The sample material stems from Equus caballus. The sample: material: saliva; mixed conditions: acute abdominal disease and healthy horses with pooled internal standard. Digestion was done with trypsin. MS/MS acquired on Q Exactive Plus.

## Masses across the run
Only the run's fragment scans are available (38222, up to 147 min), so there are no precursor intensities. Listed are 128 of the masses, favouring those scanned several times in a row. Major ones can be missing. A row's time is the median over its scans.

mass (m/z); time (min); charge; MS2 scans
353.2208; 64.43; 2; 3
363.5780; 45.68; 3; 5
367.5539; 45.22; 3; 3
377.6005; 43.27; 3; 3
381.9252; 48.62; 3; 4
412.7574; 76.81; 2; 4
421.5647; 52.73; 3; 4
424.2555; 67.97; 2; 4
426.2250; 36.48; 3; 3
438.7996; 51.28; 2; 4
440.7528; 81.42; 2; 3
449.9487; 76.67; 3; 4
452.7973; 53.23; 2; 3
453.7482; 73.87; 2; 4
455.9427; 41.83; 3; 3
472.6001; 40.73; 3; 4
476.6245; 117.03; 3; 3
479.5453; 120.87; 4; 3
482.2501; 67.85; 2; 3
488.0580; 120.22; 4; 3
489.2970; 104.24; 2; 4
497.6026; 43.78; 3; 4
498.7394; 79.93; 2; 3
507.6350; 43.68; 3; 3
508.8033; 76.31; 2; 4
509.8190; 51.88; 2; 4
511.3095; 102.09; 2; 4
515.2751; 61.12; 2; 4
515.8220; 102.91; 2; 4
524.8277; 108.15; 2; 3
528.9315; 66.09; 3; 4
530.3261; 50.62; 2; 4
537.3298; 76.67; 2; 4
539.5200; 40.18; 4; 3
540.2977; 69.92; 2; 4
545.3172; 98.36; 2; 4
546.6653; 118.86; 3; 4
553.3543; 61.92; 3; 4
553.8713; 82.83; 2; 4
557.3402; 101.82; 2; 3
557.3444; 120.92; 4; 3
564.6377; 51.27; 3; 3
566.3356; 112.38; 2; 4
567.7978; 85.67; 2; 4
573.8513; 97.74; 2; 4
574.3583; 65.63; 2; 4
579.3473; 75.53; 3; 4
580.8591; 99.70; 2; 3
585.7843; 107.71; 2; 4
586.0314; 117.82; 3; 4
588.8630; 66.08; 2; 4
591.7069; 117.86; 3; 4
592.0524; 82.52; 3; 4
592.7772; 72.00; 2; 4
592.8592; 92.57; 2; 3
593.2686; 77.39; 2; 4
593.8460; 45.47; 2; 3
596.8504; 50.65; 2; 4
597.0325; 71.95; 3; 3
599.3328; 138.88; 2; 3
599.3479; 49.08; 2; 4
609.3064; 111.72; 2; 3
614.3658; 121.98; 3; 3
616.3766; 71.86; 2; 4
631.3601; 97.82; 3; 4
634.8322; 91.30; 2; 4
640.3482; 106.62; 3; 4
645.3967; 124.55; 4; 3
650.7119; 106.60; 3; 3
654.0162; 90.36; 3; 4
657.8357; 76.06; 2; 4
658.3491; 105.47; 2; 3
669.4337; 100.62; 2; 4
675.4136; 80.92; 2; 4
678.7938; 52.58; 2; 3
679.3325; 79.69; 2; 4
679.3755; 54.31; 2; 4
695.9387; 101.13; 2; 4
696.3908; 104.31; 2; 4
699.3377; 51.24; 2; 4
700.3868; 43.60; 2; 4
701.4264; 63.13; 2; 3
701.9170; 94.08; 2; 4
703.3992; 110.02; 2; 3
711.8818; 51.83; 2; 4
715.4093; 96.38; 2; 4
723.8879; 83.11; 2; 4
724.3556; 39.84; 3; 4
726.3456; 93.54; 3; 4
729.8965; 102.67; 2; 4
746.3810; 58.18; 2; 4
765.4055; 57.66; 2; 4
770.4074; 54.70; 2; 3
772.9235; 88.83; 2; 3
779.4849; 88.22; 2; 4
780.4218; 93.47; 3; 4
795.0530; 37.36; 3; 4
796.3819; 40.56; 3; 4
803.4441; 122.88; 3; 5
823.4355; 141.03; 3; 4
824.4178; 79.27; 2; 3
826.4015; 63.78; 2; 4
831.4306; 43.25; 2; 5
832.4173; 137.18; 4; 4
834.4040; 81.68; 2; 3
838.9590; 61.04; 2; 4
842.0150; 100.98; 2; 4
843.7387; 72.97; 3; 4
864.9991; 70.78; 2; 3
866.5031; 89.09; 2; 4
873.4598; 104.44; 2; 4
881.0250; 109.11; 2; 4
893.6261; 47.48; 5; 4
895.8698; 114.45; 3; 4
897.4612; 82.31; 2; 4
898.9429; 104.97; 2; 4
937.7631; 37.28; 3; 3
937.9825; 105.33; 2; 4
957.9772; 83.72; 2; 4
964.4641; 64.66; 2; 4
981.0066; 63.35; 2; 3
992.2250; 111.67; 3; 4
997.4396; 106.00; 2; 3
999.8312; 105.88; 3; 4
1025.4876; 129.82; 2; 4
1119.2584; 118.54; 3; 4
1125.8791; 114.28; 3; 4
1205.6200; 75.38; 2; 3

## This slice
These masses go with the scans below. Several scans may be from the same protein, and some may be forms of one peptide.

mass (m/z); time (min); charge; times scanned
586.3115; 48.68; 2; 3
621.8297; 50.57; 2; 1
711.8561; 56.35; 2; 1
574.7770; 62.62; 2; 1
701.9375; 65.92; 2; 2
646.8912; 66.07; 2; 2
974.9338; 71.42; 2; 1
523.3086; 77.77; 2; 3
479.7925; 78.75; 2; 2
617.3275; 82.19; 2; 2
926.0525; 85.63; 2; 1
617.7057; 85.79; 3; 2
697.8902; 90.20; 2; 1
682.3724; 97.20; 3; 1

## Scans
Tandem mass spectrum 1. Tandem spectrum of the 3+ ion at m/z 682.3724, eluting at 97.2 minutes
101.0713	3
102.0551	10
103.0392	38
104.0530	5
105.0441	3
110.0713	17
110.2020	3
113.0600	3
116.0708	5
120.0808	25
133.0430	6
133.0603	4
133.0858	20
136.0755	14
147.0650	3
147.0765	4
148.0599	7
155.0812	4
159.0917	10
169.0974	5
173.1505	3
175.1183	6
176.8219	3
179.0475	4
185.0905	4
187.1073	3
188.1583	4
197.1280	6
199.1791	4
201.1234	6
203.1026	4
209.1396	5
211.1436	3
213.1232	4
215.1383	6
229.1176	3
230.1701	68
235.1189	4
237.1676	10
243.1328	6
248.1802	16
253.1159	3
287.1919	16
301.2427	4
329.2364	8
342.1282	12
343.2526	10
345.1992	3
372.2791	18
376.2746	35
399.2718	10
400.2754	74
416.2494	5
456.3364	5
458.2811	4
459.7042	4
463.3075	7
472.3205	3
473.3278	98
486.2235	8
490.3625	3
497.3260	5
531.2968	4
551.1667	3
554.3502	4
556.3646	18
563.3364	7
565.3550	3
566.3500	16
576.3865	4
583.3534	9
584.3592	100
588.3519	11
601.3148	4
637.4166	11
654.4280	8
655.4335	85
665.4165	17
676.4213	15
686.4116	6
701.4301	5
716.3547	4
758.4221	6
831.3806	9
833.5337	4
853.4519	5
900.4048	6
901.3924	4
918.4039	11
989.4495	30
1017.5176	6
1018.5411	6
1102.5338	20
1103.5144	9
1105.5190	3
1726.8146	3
Peak identities: 376.2746: y(1) | 473.3278: y(2) | 237.1676: y(2)++ | 588.3519: y(3) | 416.2494: b(1) | 716.3547: b(4) | 831.3806: b(5) | 918.4039: b(6) | 989.4495: b(7) | 1102.5338: b(8) | 900.4048: b(6)-H2O | 901.3924: b(6)-NH3 | 102.0551: imm E | 159.0917: imm W | 230.1701: tag ion
Candidates, best first: {"[TMT6plex]-WNGEDSALLELDPK[TMT6plex]": "high"}

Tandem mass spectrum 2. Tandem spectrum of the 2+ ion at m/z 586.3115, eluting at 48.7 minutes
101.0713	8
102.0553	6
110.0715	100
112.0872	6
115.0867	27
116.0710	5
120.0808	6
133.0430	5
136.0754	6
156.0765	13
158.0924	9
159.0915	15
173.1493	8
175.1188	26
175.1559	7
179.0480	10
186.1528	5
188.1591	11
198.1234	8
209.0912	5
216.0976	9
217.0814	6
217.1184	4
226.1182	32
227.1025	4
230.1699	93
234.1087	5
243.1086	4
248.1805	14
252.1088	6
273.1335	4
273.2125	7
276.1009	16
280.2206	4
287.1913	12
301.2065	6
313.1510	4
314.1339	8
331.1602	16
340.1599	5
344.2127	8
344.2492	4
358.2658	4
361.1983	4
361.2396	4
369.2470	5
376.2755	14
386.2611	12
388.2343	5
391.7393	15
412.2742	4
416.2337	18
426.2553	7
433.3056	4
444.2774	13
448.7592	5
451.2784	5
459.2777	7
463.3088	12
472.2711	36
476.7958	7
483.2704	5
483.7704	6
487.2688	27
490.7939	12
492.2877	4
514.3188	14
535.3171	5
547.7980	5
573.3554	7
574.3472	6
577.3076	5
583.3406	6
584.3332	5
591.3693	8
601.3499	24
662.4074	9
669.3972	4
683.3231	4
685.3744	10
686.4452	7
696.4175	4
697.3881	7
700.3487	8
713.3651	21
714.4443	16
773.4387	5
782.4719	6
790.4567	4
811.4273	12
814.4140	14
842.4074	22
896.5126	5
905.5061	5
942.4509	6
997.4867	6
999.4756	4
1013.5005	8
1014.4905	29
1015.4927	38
Peak identities: 175.1188: y(1) | 361.1983: y(2) | 700.3487: y(5) | 287.1913: b(1) | 344.2127: b(2) | 472.2711: b(3) | 697.3881: b(5) | 811.4273: b(6) | 158.0924: y(1)-NH3 | 683.3231: y(5)-NH3 | 444.2774: a(3) | 577.3076: precursor-H2O++ | 101.0713: imm Q | 112.0872: imm R-NH3 | 159.0915: imm W | 230.1699: tag ion
Candidates, best first: {"[TMT6plex]-GGQPQNWR": "medium"}

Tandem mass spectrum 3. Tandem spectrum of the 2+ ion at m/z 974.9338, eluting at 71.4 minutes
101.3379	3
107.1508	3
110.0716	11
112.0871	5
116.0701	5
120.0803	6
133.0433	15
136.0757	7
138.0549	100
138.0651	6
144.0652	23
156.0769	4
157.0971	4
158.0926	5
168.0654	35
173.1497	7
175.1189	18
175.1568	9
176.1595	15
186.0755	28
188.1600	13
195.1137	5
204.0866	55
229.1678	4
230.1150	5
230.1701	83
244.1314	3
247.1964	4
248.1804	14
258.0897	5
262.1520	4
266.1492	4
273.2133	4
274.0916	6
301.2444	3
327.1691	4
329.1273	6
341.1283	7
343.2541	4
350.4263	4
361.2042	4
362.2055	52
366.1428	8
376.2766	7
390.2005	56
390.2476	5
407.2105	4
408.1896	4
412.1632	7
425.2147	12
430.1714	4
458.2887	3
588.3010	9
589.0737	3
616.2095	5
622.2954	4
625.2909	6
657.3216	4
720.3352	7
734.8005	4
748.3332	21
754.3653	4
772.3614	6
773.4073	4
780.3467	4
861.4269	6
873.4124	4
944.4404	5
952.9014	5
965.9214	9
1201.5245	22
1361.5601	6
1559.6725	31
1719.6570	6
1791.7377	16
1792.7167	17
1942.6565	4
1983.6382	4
Peak identities: 175.1189: y(1) | 262.1520: y(2) | 425.2147: y(3) | 625.2909: y(5) | 772.3614: y(6) | 873.4124: y(7) | 944.4404: y(8) | 1201.5245: y(10) | 1361.5601: y(11) | 1559.6725: y(13) | 780.3467: y(13)++ | 390.2005: b(1) | 588.3010: b(3) | 748.3332: b(4) | 158.0926: y(1)-NH3 | 407.2105: y(3)-H2O | 408.1896: y(3)-NH3 | 362.2055: a(1) | 720.3352: a(4) | 965.9214: precursor-H2O++ | 329.1273: internal-PC[Carbamidomethyl]A | 112.0871: imm R-NH3 | 120.0803: imm F | 133.0433: imm C(cam) | 136.0757: imm Y | 230.1701: tag ion
Candidates, best first: {"[TMT6plex]-C[Carbamidomethyl]PTC[Carbamidomethyl]PC[Carbamidomethyl]ATFAEYSR": "high"}

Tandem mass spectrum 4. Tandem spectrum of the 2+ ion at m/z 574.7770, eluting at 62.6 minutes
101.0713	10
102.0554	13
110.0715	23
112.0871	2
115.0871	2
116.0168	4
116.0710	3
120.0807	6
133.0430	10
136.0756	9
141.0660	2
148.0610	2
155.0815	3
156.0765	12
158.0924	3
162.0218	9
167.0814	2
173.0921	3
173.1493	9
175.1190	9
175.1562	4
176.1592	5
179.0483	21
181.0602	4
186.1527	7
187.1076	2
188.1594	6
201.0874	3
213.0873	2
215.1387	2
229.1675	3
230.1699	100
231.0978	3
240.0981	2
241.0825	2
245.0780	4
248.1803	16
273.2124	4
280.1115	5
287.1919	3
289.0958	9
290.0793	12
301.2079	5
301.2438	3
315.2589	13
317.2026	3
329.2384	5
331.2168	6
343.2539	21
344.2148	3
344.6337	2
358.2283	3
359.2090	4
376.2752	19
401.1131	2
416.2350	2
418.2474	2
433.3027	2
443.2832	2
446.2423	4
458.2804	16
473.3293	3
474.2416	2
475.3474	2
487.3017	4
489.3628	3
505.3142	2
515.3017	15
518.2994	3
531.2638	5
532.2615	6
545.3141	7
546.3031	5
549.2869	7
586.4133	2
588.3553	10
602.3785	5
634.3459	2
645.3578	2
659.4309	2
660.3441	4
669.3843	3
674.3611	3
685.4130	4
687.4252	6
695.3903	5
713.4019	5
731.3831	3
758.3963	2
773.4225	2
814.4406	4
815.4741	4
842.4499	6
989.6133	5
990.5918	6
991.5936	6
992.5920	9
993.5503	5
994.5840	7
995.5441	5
Peak identities: 179.0483: y(1) | 343.2539: b(1) | 458.2804: b(2) | 515.3017: b(3) | 713.4019: b(5) | 842.4499: b(6) | 289.0958: y(2)-H2O | 290.0793: y(2)-NH3 | 695.3903: b(5)-H2O | 315.2589: a(1) | 101.0713: imm Q | 102.0554: imm E | 133.0430: imm C(cam) | 230.1699: tag ion
Candidates, best first: {"[TMT6plex]-LDGPTEQC[Carbamidomethyl]": "high"}

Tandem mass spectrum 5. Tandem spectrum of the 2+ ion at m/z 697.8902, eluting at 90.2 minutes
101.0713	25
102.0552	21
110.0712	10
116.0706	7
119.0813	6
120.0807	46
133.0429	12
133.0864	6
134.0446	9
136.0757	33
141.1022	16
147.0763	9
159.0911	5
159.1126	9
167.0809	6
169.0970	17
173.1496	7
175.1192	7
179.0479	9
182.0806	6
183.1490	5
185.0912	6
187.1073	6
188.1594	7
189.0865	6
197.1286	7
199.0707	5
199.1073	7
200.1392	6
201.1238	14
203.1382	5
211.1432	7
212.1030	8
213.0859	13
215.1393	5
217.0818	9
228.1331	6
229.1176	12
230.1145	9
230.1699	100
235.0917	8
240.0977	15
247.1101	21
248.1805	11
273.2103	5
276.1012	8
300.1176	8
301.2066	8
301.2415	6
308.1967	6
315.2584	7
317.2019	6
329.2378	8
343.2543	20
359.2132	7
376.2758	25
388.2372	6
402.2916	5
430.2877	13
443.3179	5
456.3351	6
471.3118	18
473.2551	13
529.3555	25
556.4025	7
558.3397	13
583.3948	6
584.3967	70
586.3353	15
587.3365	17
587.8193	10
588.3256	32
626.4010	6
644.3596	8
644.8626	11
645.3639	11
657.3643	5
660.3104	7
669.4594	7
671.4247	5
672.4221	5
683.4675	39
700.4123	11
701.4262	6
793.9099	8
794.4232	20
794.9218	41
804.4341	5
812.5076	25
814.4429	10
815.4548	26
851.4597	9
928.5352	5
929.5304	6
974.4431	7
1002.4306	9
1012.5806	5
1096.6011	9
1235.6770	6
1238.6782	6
Peak identities: 182.0806: y(1) | 301.2066: b(1) | 471.3118: b(3) | 584.3967: b(4) | 683.4675: b(5) | 812.5076: b(6) | 273.2103: a(1) | 443.3179: a(3) | 556.4025: a(4) | 101.0713: imm Q | 102.0552: imm E | 136.0757: imm Y | 230.1699: tag ion
Candidates, best first: {"[TMT6plex]-AGLLVEQSSVY": "high"}

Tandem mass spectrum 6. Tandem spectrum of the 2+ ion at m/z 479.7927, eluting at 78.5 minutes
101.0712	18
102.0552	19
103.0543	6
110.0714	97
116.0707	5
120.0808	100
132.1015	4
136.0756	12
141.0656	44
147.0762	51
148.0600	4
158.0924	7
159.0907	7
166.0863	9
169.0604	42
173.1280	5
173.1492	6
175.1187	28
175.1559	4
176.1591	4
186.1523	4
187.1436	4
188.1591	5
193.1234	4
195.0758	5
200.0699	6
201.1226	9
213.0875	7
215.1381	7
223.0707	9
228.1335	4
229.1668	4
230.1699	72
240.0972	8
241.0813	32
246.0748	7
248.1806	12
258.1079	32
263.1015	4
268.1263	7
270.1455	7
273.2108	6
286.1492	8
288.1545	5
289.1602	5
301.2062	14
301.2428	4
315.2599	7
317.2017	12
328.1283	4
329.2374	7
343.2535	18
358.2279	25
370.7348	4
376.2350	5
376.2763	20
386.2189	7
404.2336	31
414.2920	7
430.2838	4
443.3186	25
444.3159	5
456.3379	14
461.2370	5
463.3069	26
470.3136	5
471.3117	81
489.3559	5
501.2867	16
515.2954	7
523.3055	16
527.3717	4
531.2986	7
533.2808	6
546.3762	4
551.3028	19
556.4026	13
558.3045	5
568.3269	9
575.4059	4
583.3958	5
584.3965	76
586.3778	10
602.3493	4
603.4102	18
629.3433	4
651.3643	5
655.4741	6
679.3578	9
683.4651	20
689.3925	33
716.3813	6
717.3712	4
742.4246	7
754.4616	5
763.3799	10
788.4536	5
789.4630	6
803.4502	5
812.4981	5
Against scan 5, the neutral mass is about 436.20 Da lighter. The peaks in common include scan 5's b(1), b(3), b(4), b(5) and b(6).
Peak identities: 147.0762: y(1) | 301.2062: b(1) | 358.2279: b(2) | 471.3117: b(3) | 584.3965: b(4) | 683.4651: b(5) | 812.4981: b(6) | 258.1079: y(2)-H2O | 273.2108: a(1) | 443.3186: a(3) | 556.4026: a(4) | 101.0712: imm Q | 102.0552: imm E | 230.1699: tag ion
Candidates, best first: {"[TMT6plex]-AGLLVEQ": "fairly high"}

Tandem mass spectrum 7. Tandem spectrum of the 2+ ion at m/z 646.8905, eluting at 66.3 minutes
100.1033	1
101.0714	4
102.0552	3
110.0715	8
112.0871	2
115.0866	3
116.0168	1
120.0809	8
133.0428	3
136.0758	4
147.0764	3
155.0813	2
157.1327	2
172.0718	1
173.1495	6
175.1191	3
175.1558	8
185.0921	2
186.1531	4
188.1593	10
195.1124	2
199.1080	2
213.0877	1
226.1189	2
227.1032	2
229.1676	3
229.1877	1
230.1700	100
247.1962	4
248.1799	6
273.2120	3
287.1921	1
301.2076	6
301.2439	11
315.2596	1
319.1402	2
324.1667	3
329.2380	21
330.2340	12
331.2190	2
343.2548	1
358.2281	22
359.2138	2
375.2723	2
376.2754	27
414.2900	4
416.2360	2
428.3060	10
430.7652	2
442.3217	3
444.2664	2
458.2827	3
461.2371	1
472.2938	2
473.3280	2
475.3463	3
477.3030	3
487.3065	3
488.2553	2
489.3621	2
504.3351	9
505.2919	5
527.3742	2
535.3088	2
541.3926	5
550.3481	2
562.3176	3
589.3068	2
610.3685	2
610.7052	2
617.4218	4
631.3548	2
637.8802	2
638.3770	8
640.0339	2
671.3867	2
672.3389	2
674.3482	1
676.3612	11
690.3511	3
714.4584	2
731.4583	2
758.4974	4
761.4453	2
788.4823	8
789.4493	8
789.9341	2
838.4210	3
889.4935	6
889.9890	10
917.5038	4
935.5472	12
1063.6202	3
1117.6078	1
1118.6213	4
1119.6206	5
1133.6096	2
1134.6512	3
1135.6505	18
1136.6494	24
Peak identities: 376.2754: y(1) | 504.3351: y(2) | 617.4218: y(3) | 731.4583: y(4) | 788.4823: y(5) | 935.5472: y(6) | 358.2281: b(1) | 505.2919: b(2) | 562.3176: b(3) | 676.3612: b(4) | 789.4493: b(5) | 917.5038: b(6) | 487.3065: y(2)-NH3 | 330.2340: a(1) | 477.3030: a(2) | 761.4453: a(5) | 637.8802: precursor-H2O++ | 638.3770: precursor-NH3++ | 319.1402: internal-FGN | 101.0714: imm Q | 120.0809: imm F | 230.1700: tag ion
Candidates, best first: {"[TMT6plex]-QFGNLQK[TMT6plex]": "high"}

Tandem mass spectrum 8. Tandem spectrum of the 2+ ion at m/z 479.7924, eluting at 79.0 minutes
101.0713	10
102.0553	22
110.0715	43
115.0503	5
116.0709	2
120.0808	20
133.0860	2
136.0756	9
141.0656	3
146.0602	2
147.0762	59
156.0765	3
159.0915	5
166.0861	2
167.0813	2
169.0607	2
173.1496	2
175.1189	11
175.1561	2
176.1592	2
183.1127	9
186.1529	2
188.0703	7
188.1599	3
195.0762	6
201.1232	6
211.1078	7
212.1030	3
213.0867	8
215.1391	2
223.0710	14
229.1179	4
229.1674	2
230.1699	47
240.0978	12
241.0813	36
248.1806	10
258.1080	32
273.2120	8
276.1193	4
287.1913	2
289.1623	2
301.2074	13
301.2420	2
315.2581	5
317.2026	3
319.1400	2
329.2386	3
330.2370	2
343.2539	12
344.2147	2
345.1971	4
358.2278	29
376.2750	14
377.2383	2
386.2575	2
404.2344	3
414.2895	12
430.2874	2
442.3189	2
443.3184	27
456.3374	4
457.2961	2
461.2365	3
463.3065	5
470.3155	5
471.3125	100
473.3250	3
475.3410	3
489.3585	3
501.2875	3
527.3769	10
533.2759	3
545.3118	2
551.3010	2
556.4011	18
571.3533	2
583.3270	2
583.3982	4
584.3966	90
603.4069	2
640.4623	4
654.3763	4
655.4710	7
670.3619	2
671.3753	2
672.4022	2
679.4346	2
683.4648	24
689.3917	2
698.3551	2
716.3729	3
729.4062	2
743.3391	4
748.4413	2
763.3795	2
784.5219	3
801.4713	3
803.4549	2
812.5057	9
The same precursor as scan 6. Shared peaks include that scan's b(1), b(2), b(3), b(4), b(5), b(6) and y(1).
Peak identities: 147.0762: y(1) | 276.1193: y(2) | 301.2074: b(1) | 358.2278: b(2) | 471.3125: b(3) | 584.3966: b(4) | 683.4648: b(5) | 812.5057: b(6) | 258.1080: y(2)-H2O | 273.2120: a(1) | 330.2370: a(2) | 443.3184: a(3) | 556.4011: a(4) | 655.4710: a(5) | 201.1232: internal-VE-CO | 211.1078: internal-VE-H2O | 229.1179: internal-VE | 101.0713: imm Q | 102.0553: imm E | 230.1699: tag ion
Candidates, best first: {"[TMT6plex]-AGLLVEQ": "fairly high"}

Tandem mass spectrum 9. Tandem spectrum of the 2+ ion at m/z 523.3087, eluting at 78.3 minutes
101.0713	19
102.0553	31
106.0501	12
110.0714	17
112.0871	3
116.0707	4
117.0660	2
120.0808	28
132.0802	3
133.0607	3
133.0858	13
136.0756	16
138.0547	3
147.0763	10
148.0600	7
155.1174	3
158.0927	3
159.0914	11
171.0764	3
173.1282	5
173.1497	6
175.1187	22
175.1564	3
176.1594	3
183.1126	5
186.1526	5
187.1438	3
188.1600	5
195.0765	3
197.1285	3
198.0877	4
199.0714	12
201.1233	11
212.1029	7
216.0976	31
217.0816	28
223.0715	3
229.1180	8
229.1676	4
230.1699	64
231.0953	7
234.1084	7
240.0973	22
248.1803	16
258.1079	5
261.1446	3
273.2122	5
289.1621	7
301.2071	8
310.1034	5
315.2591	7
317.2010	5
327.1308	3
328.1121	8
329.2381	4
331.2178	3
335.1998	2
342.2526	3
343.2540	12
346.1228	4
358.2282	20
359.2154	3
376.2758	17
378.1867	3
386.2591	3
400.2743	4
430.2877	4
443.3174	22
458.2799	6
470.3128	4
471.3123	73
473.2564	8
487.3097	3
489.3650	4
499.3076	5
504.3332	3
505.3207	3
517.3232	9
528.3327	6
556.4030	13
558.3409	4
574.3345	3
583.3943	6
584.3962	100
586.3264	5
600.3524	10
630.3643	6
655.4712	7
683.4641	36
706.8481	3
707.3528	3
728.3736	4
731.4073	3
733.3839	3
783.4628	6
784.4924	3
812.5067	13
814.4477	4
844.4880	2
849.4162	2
Compared with scan 6, this peptide measures about 87.03 Da heavier. The peaks in common include scan 6's b(1), b(2), b(3), b(4), b(5) and b(6). Shifted by that mass: that scan's y(1) to 234.1084 (y(2) here).
Peak identities: 106.0501: y(1) | 234.1084: y(2) | 301.2071: b(1) | 358.2282: b(2) | 471.3123: b(3) | 584.3962: b(4) | 683.4641: b(5) | 812.5067: b(6) | 216.0976: y(2)-H2O | 217.0816: y(2)-NH3 | 346.1228: y(3)-NH3 | 273.2122: a(1) | 443.3174: a(3) | 556.4030: a(4) | 655.4712: a(5) | 101.0713: imm Q | 102.0553: imm E | 230.1699: tag ion
Candidates, best first: {"[TMT6plex]-AGLLVEQS": "high"}

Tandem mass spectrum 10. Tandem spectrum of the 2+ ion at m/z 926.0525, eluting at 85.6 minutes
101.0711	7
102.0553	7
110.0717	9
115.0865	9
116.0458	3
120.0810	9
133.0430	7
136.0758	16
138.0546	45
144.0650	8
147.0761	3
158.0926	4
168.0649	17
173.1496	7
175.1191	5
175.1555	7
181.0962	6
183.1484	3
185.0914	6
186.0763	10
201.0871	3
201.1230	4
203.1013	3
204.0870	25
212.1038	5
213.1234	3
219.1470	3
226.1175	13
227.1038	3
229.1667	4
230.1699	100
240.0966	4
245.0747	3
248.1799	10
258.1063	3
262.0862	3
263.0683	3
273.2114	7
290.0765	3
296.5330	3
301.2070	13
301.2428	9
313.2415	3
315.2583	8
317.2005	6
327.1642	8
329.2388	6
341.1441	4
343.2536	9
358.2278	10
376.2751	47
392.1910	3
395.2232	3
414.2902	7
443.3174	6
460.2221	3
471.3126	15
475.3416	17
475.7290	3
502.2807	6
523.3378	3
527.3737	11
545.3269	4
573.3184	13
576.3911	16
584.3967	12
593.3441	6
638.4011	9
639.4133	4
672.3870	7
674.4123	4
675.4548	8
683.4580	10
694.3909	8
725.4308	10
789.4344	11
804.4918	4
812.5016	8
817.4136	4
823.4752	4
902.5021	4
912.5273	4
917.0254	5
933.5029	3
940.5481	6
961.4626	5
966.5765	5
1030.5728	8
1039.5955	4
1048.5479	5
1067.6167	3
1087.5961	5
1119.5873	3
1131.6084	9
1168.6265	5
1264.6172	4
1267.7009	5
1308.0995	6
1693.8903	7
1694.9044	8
Relative to scan 5, the neutral mass is about 456.32 Da heavier. Shared peaks include scan 5's b(1), b(3), b(4), b(5) and b(6). Moved by the same mass: scan 5's y(1) to 638.4011 (y(3) here).
Peak identities: 376.2751: y(1) | 475.3416: y(2) | 638.4011: y(3) | 1039.5955: y(7) | 1168.6265: y(8) | 1267.7009: y(9) | 301.2070: b(1) | 358.2278: b(2) | 471.3126: b(3) | 584.3967: b(4) | 683.4580: b(5) | 812.5016: b(6) | 940.5481: b(7) | 273.2114: a(1) | 443.3174: a(3) | 917.0254: precursor-H2O++ | 101.0711: imm Q | 102.0553: imm E | 136.0758: imm Y | 230.1699: tag ion
Candidates, best first: {"[TMT6plex]-AGLLVEQSSVYVK[TMT6plex]": "high"}

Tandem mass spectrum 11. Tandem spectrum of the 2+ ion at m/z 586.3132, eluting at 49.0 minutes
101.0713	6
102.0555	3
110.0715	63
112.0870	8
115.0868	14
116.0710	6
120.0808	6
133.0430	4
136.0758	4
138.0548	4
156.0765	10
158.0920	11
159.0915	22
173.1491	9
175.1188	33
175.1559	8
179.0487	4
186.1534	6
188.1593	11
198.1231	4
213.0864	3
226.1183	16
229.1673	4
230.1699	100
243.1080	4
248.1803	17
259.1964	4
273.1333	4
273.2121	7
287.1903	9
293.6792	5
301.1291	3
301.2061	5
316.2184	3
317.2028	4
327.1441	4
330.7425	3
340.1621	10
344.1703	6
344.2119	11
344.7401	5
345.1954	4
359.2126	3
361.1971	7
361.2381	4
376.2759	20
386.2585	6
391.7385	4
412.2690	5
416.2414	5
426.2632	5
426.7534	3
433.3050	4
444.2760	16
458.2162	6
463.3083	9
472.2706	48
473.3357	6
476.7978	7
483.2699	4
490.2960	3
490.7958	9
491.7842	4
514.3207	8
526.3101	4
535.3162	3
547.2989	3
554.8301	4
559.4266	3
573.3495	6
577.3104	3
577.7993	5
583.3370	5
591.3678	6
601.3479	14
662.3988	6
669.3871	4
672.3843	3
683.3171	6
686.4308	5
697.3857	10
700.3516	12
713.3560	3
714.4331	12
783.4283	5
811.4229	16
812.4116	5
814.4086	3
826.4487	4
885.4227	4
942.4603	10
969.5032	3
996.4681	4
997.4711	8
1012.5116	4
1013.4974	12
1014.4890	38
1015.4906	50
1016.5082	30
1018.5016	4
Peak identities: 175.1188: y(1) | 361.1971: y(2) | 700.3516: y(5) | 885.4227: y(7) | 287.1903: b(1) | 344.2119: b(2) | 472.2706: b(3) | 697.3857: b(5) | 811.4229: b(6) | 158.0920: y(1)-NH3 | 344.1703: y(2)-NH3 | 458.2162: y(3)-NH3 | 683.3171: y(5)-NH3 | 259.1964: a(1) | 316.2184: a(2) | 444.2760: a(3) | 669.3871: a(5) | 783.4283: a(6) | 577.3104: precursor-H2O++ | 577.7993: precursor-NH3++ | 340.1621: internal-PQN | 101.0713: imm Q | 112.0870: imm R-NH3 | 159.0915: imm W | 230.1699: tag ion
Candidates, best first: {"[TMT6plex]-GGQPQNWR": "high"}

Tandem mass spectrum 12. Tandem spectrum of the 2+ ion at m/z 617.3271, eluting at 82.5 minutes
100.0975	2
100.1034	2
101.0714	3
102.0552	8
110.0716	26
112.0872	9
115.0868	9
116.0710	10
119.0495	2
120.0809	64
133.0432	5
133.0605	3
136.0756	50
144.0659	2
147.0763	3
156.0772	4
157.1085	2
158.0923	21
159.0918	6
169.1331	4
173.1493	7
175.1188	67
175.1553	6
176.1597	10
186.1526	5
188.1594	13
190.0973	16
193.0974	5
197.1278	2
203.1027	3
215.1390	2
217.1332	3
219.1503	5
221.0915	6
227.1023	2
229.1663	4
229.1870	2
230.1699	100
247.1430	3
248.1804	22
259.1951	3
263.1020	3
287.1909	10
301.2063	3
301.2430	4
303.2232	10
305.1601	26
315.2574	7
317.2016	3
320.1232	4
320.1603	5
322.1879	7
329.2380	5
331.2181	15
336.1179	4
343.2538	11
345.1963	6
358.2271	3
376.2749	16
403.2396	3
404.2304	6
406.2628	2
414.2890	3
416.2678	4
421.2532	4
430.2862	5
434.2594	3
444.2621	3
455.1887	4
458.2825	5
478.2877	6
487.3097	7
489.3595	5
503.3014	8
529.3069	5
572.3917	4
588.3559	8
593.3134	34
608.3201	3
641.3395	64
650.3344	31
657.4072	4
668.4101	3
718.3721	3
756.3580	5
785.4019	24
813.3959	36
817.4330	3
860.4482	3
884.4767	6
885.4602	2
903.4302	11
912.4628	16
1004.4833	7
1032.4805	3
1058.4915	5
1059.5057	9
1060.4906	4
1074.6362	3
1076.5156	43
Peak identities: 175.1188: y(1) | 322.1879: y(2) | 421.2532: y(3) | 641.3395: y(5) | 756.3580: y(6) | 903.4302: y(7) | 331.2181: b(1) | 478.2877: b(2) | 593.3134: b(3) | 650.3344: b(4) | 813.3959: b(5) | 912.4628: b(6) | 157.1085: y(1)-H2O | 158.0923: y(1)-NH3 | 305.1601: y(2)-NH3 | 404.2304: y(3)-NH3 | 303.2232: a(1) | 785.4019: a(5) | 608.3201: precursor-H2O++ | 193.0974: internal-GY-CO | 219.1503: internal-VF-CO | 221.0915: internal-GY | 247.1430: internal-VF | 263.1020: internal-FD | 320.1232: internal-FDG | 320.1603: internal-GYV | 336.1179: internal-DGY | 112.0872: imm R-NH3 | 120.0809: imm F | 136.0756: imm Y | 230.1699: tag ion
Candidates, best first: {"[TMT6plex]-TFDGYVFR": "high"}

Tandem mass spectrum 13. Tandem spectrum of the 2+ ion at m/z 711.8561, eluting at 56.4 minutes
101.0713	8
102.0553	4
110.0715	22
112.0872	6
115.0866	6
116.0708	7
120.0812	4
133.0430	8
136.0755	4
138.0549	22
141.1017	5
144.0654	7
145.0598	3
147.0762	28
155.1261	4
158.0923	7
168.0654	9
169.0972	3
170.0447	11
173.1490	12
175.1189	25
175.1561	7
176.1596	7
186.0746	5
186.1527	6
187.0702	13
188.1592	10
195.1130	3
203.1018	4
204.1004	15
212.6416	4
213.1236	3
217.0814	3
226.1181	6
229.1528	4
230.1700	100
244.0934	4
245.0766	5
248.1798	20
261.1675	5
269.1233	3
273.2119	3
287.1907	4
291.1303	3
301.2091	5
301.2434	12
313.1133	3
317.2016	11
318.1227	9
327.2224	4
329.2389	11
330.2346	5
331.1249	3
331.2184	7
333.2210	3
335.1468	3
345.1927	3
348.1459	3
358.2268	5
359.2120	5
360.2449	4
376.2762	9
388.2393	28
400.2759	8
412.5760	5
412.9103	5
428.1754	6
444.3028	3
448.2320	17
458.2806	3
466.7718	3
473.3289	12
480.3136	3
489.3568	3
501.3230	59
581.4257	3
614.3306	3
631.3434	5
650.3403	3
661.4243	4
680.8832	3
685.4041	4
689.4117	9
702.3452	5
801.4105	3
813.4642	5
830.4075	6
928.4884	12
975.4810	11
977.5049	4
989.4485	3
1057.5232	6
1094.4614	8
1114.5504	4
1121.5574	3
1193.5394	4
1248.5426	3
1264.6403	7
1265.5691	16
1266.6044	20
Peak identities: 175.1189: y(1) | 335.1468: y(2) | 448.2320: y(3) | 1094.4614: y(9) | 329.2389: b(1) | 400.2759: b(2) | 631.3434: b(4) | 975.4810: b(7) | 158.0923: y(1)-NH3 | 318.1227: y(2)-NH3 | 301.2434: a(1) | 101.0713: imm Q | 112.0872: imm R-NH3 | 133.0430: imm C(cam) | 230.1700: tag ion
Candidates, best first: {"[TMT6plex]-VAAC[Carbamidomethyl]TQDLC[Carbamidomethyl]R": "medium"}

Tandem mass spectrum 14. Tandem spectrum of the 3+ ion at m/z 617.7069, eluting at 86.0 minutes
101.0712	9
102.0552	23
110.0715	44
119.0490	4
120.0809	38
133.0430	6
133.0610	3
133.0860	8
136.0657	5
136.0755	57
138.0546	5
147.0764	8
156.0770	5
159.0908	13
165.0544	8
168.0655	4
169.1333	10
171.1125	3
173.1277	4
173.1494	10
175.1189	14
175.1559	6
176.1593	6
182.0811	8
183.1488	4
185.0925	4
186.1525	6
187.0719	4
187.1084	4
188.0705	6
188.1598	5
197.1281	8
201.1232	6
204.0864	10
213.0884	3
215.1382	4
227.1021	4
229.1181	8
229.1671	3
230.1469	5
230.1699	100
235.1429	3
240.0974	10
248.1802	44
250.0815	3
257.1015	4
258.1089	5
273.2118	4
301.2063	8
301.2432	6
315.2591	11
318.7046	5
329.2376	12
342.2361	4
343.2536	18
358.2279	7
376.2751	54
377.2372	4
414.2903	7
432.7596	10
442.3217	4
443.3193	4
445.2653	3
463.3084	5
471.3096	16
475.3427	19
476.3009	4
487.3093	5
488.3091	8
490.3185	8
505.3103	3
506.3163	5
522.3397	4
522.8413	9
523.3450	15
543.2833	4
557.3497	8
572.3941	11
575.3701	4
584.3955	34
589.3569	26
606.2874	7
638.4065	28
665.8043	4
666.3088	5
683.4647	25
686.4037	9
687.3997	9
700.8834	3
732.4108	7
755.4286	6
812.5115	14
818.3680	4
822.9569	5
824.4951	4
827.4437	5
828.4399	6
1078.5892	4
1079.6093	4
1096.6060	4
Same neutral mass as scan 10, in a different charge state and at about the same time. The peaks in common include that scan's b(2), b(3), b(4), b(5), b(6), y(1), y(2) and y(3).
Peak identities: 376.2751: y(1) | 475.3427: y(2) | 638.4065: y(3) | 301.2063: b(1) | 358.2279: b(2) | 471.3096: b(3) | 584.3955: b(4) | 683.4647: b(5) | 812.5115: b(6) | 273.2118: a(1) | 443.3193: a(3) | 101.0712: imm Q | 102.0552: imm E | 136.0755: imm Y | 230.1699: tag ion
Candidates, best first: {"[TMT6plex]-AGLLVEQSSVYVK[TMT6plex]": "high"}

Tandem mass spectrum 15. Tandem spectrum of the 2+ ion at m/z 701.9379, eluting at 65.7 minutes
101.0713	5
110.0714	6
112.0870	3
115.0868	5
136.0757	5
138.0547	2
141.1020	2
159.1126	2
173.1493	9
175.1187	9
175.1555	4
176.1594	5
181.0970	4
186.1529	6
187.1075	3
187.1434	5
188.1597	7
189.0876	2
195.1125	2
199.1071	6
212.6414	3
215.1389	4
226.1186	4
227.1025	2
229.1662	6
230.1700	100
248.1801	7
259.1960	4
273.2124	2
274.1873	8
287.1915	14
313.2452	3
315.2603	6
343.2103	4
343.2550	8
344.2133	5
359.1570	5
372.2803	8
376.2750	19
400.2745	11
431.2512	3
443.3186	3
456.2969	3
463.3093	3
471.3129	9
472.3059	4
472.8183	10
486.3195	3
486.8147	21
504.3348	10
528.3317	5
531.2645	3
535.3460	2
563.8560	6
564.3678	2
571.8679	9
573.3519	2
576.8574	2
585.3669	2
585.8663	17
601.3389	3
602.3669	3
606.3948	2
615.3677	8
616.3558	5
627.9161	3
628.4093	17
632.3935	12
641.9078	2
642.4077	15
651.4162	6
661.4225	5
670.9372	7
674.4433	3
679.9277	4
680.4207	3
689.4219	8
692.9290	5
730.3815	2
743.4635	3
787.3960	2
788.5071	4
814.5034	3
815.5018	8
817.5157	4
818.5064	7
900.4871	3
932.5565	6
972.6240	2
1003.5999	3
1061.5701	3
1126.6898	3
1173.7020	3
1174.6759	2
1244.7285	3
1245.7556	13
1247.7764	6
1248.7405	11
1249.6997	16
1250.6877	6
Peak identities: 431.2512: y(4) | 788.5071: y(5) | 932.5565: y(7) | 1003.5999: y(8) | 287.1915: b(1) | 400.2745: b(2) | 471.3129: b(3) | 528.3317: b(4) | 615.3677: b(5) | 972.6240: b(6) | 486.8147: b(6)++ | 535.3460: b(7)++ | 585.8663: b(8)++ | 642.4077: b(9)++ | 215.1389: y(2)-H2O | 576.8574: b(8)-H2O++ | 259.1960: a(1) | 372.2803: a(2) | 443.3186: a(3) | 692.9290: precursor-H2O++ | 573.3519: internal-AGSK[TMT6plex] | 230.1700: tag ion
Candidates, best first: {"[TMT6plex]-GLAGSK[TMT6plex]PTIT": "high"}

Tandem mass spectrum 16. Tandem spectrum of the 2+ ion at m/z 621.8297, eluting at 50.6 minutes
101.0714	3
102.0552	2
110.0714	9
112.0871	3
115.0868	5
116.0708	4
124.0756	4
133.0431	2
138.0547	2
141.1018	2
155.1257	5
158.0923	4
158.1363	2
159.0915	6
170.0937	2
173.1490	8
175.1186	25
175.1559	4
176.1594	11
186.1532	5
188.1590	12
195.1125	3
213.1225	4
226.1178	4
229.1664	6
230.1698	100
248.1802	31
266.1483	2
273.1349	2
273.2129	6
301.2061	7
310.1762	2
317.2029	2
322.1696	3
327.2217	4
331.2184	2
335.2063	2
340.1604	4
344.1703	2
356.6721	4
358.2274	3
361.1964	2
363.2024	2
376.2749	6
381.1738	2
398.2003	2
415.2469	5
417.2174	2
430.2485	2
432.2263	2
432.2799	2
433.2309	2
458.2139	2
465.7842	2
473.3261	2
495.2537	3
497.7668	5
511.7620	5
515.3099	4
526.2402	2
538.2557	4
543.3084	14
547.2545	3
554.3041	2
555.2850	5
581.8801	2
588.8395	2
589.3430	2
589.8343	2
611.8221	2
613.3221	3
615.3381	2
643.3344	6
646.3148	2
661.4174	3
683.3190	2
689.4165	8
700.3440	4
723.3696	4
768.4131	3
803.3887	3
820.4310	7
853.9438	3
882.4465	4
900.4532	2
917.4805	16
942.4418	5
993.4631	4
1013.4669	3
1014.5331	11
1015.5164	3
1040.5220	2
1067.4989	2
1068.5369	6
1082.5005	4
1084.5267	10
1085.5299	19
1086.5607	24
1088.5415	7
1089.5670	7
Relative to scan 11, the neutral mass is about 71.03 Da heavier. Recurring here: scan 11's y(1), y(2) and y(5). Shifted by that mass: scan 11's b(1) to 358.2274 (b(2) here), b(2) to 415.2469 (b(3) here), b(3) to 543.3084 (b(4) here), b(5) to 768.4131 (b(6) here), b(6) to 882.4465 (b(7) here).
Peak identities: 175.1186: y(1) | 361.1964: y(2) | 700.3440: y(5) | 942.4418: y(8) | 301.2061: b(1) | 358.2274: b(2) | 415.2469: b(3) | 543.3084: b(4) | 768.4131: b(6) | 882.4465: b(7) | 1068.5369: b(8) | 158.0923: y(1)-NH3 | 344.1703: y(2)-NH3 | 458.2139: y(3)-NH3 | 683.3190: y(5)-NH3 | 273.2129: a(1) | 515.3099: a(4) | 613.3221: precursor-NH3++ | 101.0714: imm Q | 112.0871: imm R-NH3 | 159.0915: imm W | 230.1698: tag ion
Candidates, best first: {"[TMT6plex]-AGGQPQNWR": "high"}

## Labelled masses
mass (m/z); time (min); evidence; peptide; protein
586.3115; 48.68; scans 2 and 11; [TMT6plex]-GGQPQNWR; VWFD domain-containing protein (A0A3Q2HF40)
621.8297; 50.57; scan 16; [TMT6plex]-AGGQPQNWR; VWFD domain-containing protein (A0A3Q2HF40)
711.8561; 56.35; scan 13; [TMT6plex]-VAAC[Carbamidomethyl]TQDLC[Carbamidomethyl]R (uncertain); VWFD domain-containing protein (A0A3Q2HF40), if the peptide is right
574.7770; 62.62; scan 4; [TMT6plex]-LDGPTEQC[Carbamidomethyl]; VWFD domain-containing protein (A0A3Q2HF40)
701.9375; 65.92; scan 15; [TMT6plex]-GLAGSK[TMT6plex]PTIT; VWFD domain-containing protein (A0A3Q2HF40)
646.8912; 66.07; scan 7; [TMT6plex]-QFGNLQK[TMT6plex]; VWFD domain-containing protein (A0A3Q2HF40)
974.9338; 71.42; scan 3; [TMT6plex]-C[Carbamidomethyl]PTC[Carbamidomethyl]PC[Carbamidomethyl]ATFAEYSR; VWFD domain-containing protein (A0A3Q2HF40)
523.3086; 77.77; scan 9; [TMT6plex]-AGLLVEQS; VWFD domain-containing protein (A0A3Q2HF40)
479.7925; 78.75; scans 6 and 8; [TMT6plex]-AGLLVEQ; VWFD domain-containing protein (A0A3Q2HF40)
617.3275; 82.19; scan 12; [TMT6plex]-TFDGYVFR; VWFD domain-containing protein (A0A3Q2HF40)
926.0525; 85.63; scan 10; [TMT6plex]-AGLLVEQSSVYVK[TMT6plex]; VWFD domain-containing protein (A0A3Q2HF40)
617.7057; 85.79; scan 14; [TMT6plex]-AGLLVEQSSVYVK[TMT6plex]; VWFD domain-containing protein (A0A3Q2HF40)
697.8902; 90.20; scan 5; [TMT6plex]-AGLLVEQSSVY; VWFD domain-containing protein (A0A3Q2HF40)
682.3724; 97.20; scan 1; [TMT6plex]-WNGEDSALLELDPK[TMT6plex]; VWFD domain-containing protein (A0A3Q2HF40)

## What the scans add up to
- Scans 1, 3, 4, 5, 6, 7, 8, 9, 10, 11, 12, 14, 15 and 16: 12 peptides of VWFD domain-containing protein (A0A3Q2HF40). These scans cover residues 36-43, 70-79, 87-99, 110-123, 160-174, 226-239 and 244-252 of its 1682 residues. Scans 2 and 13 may belong here too.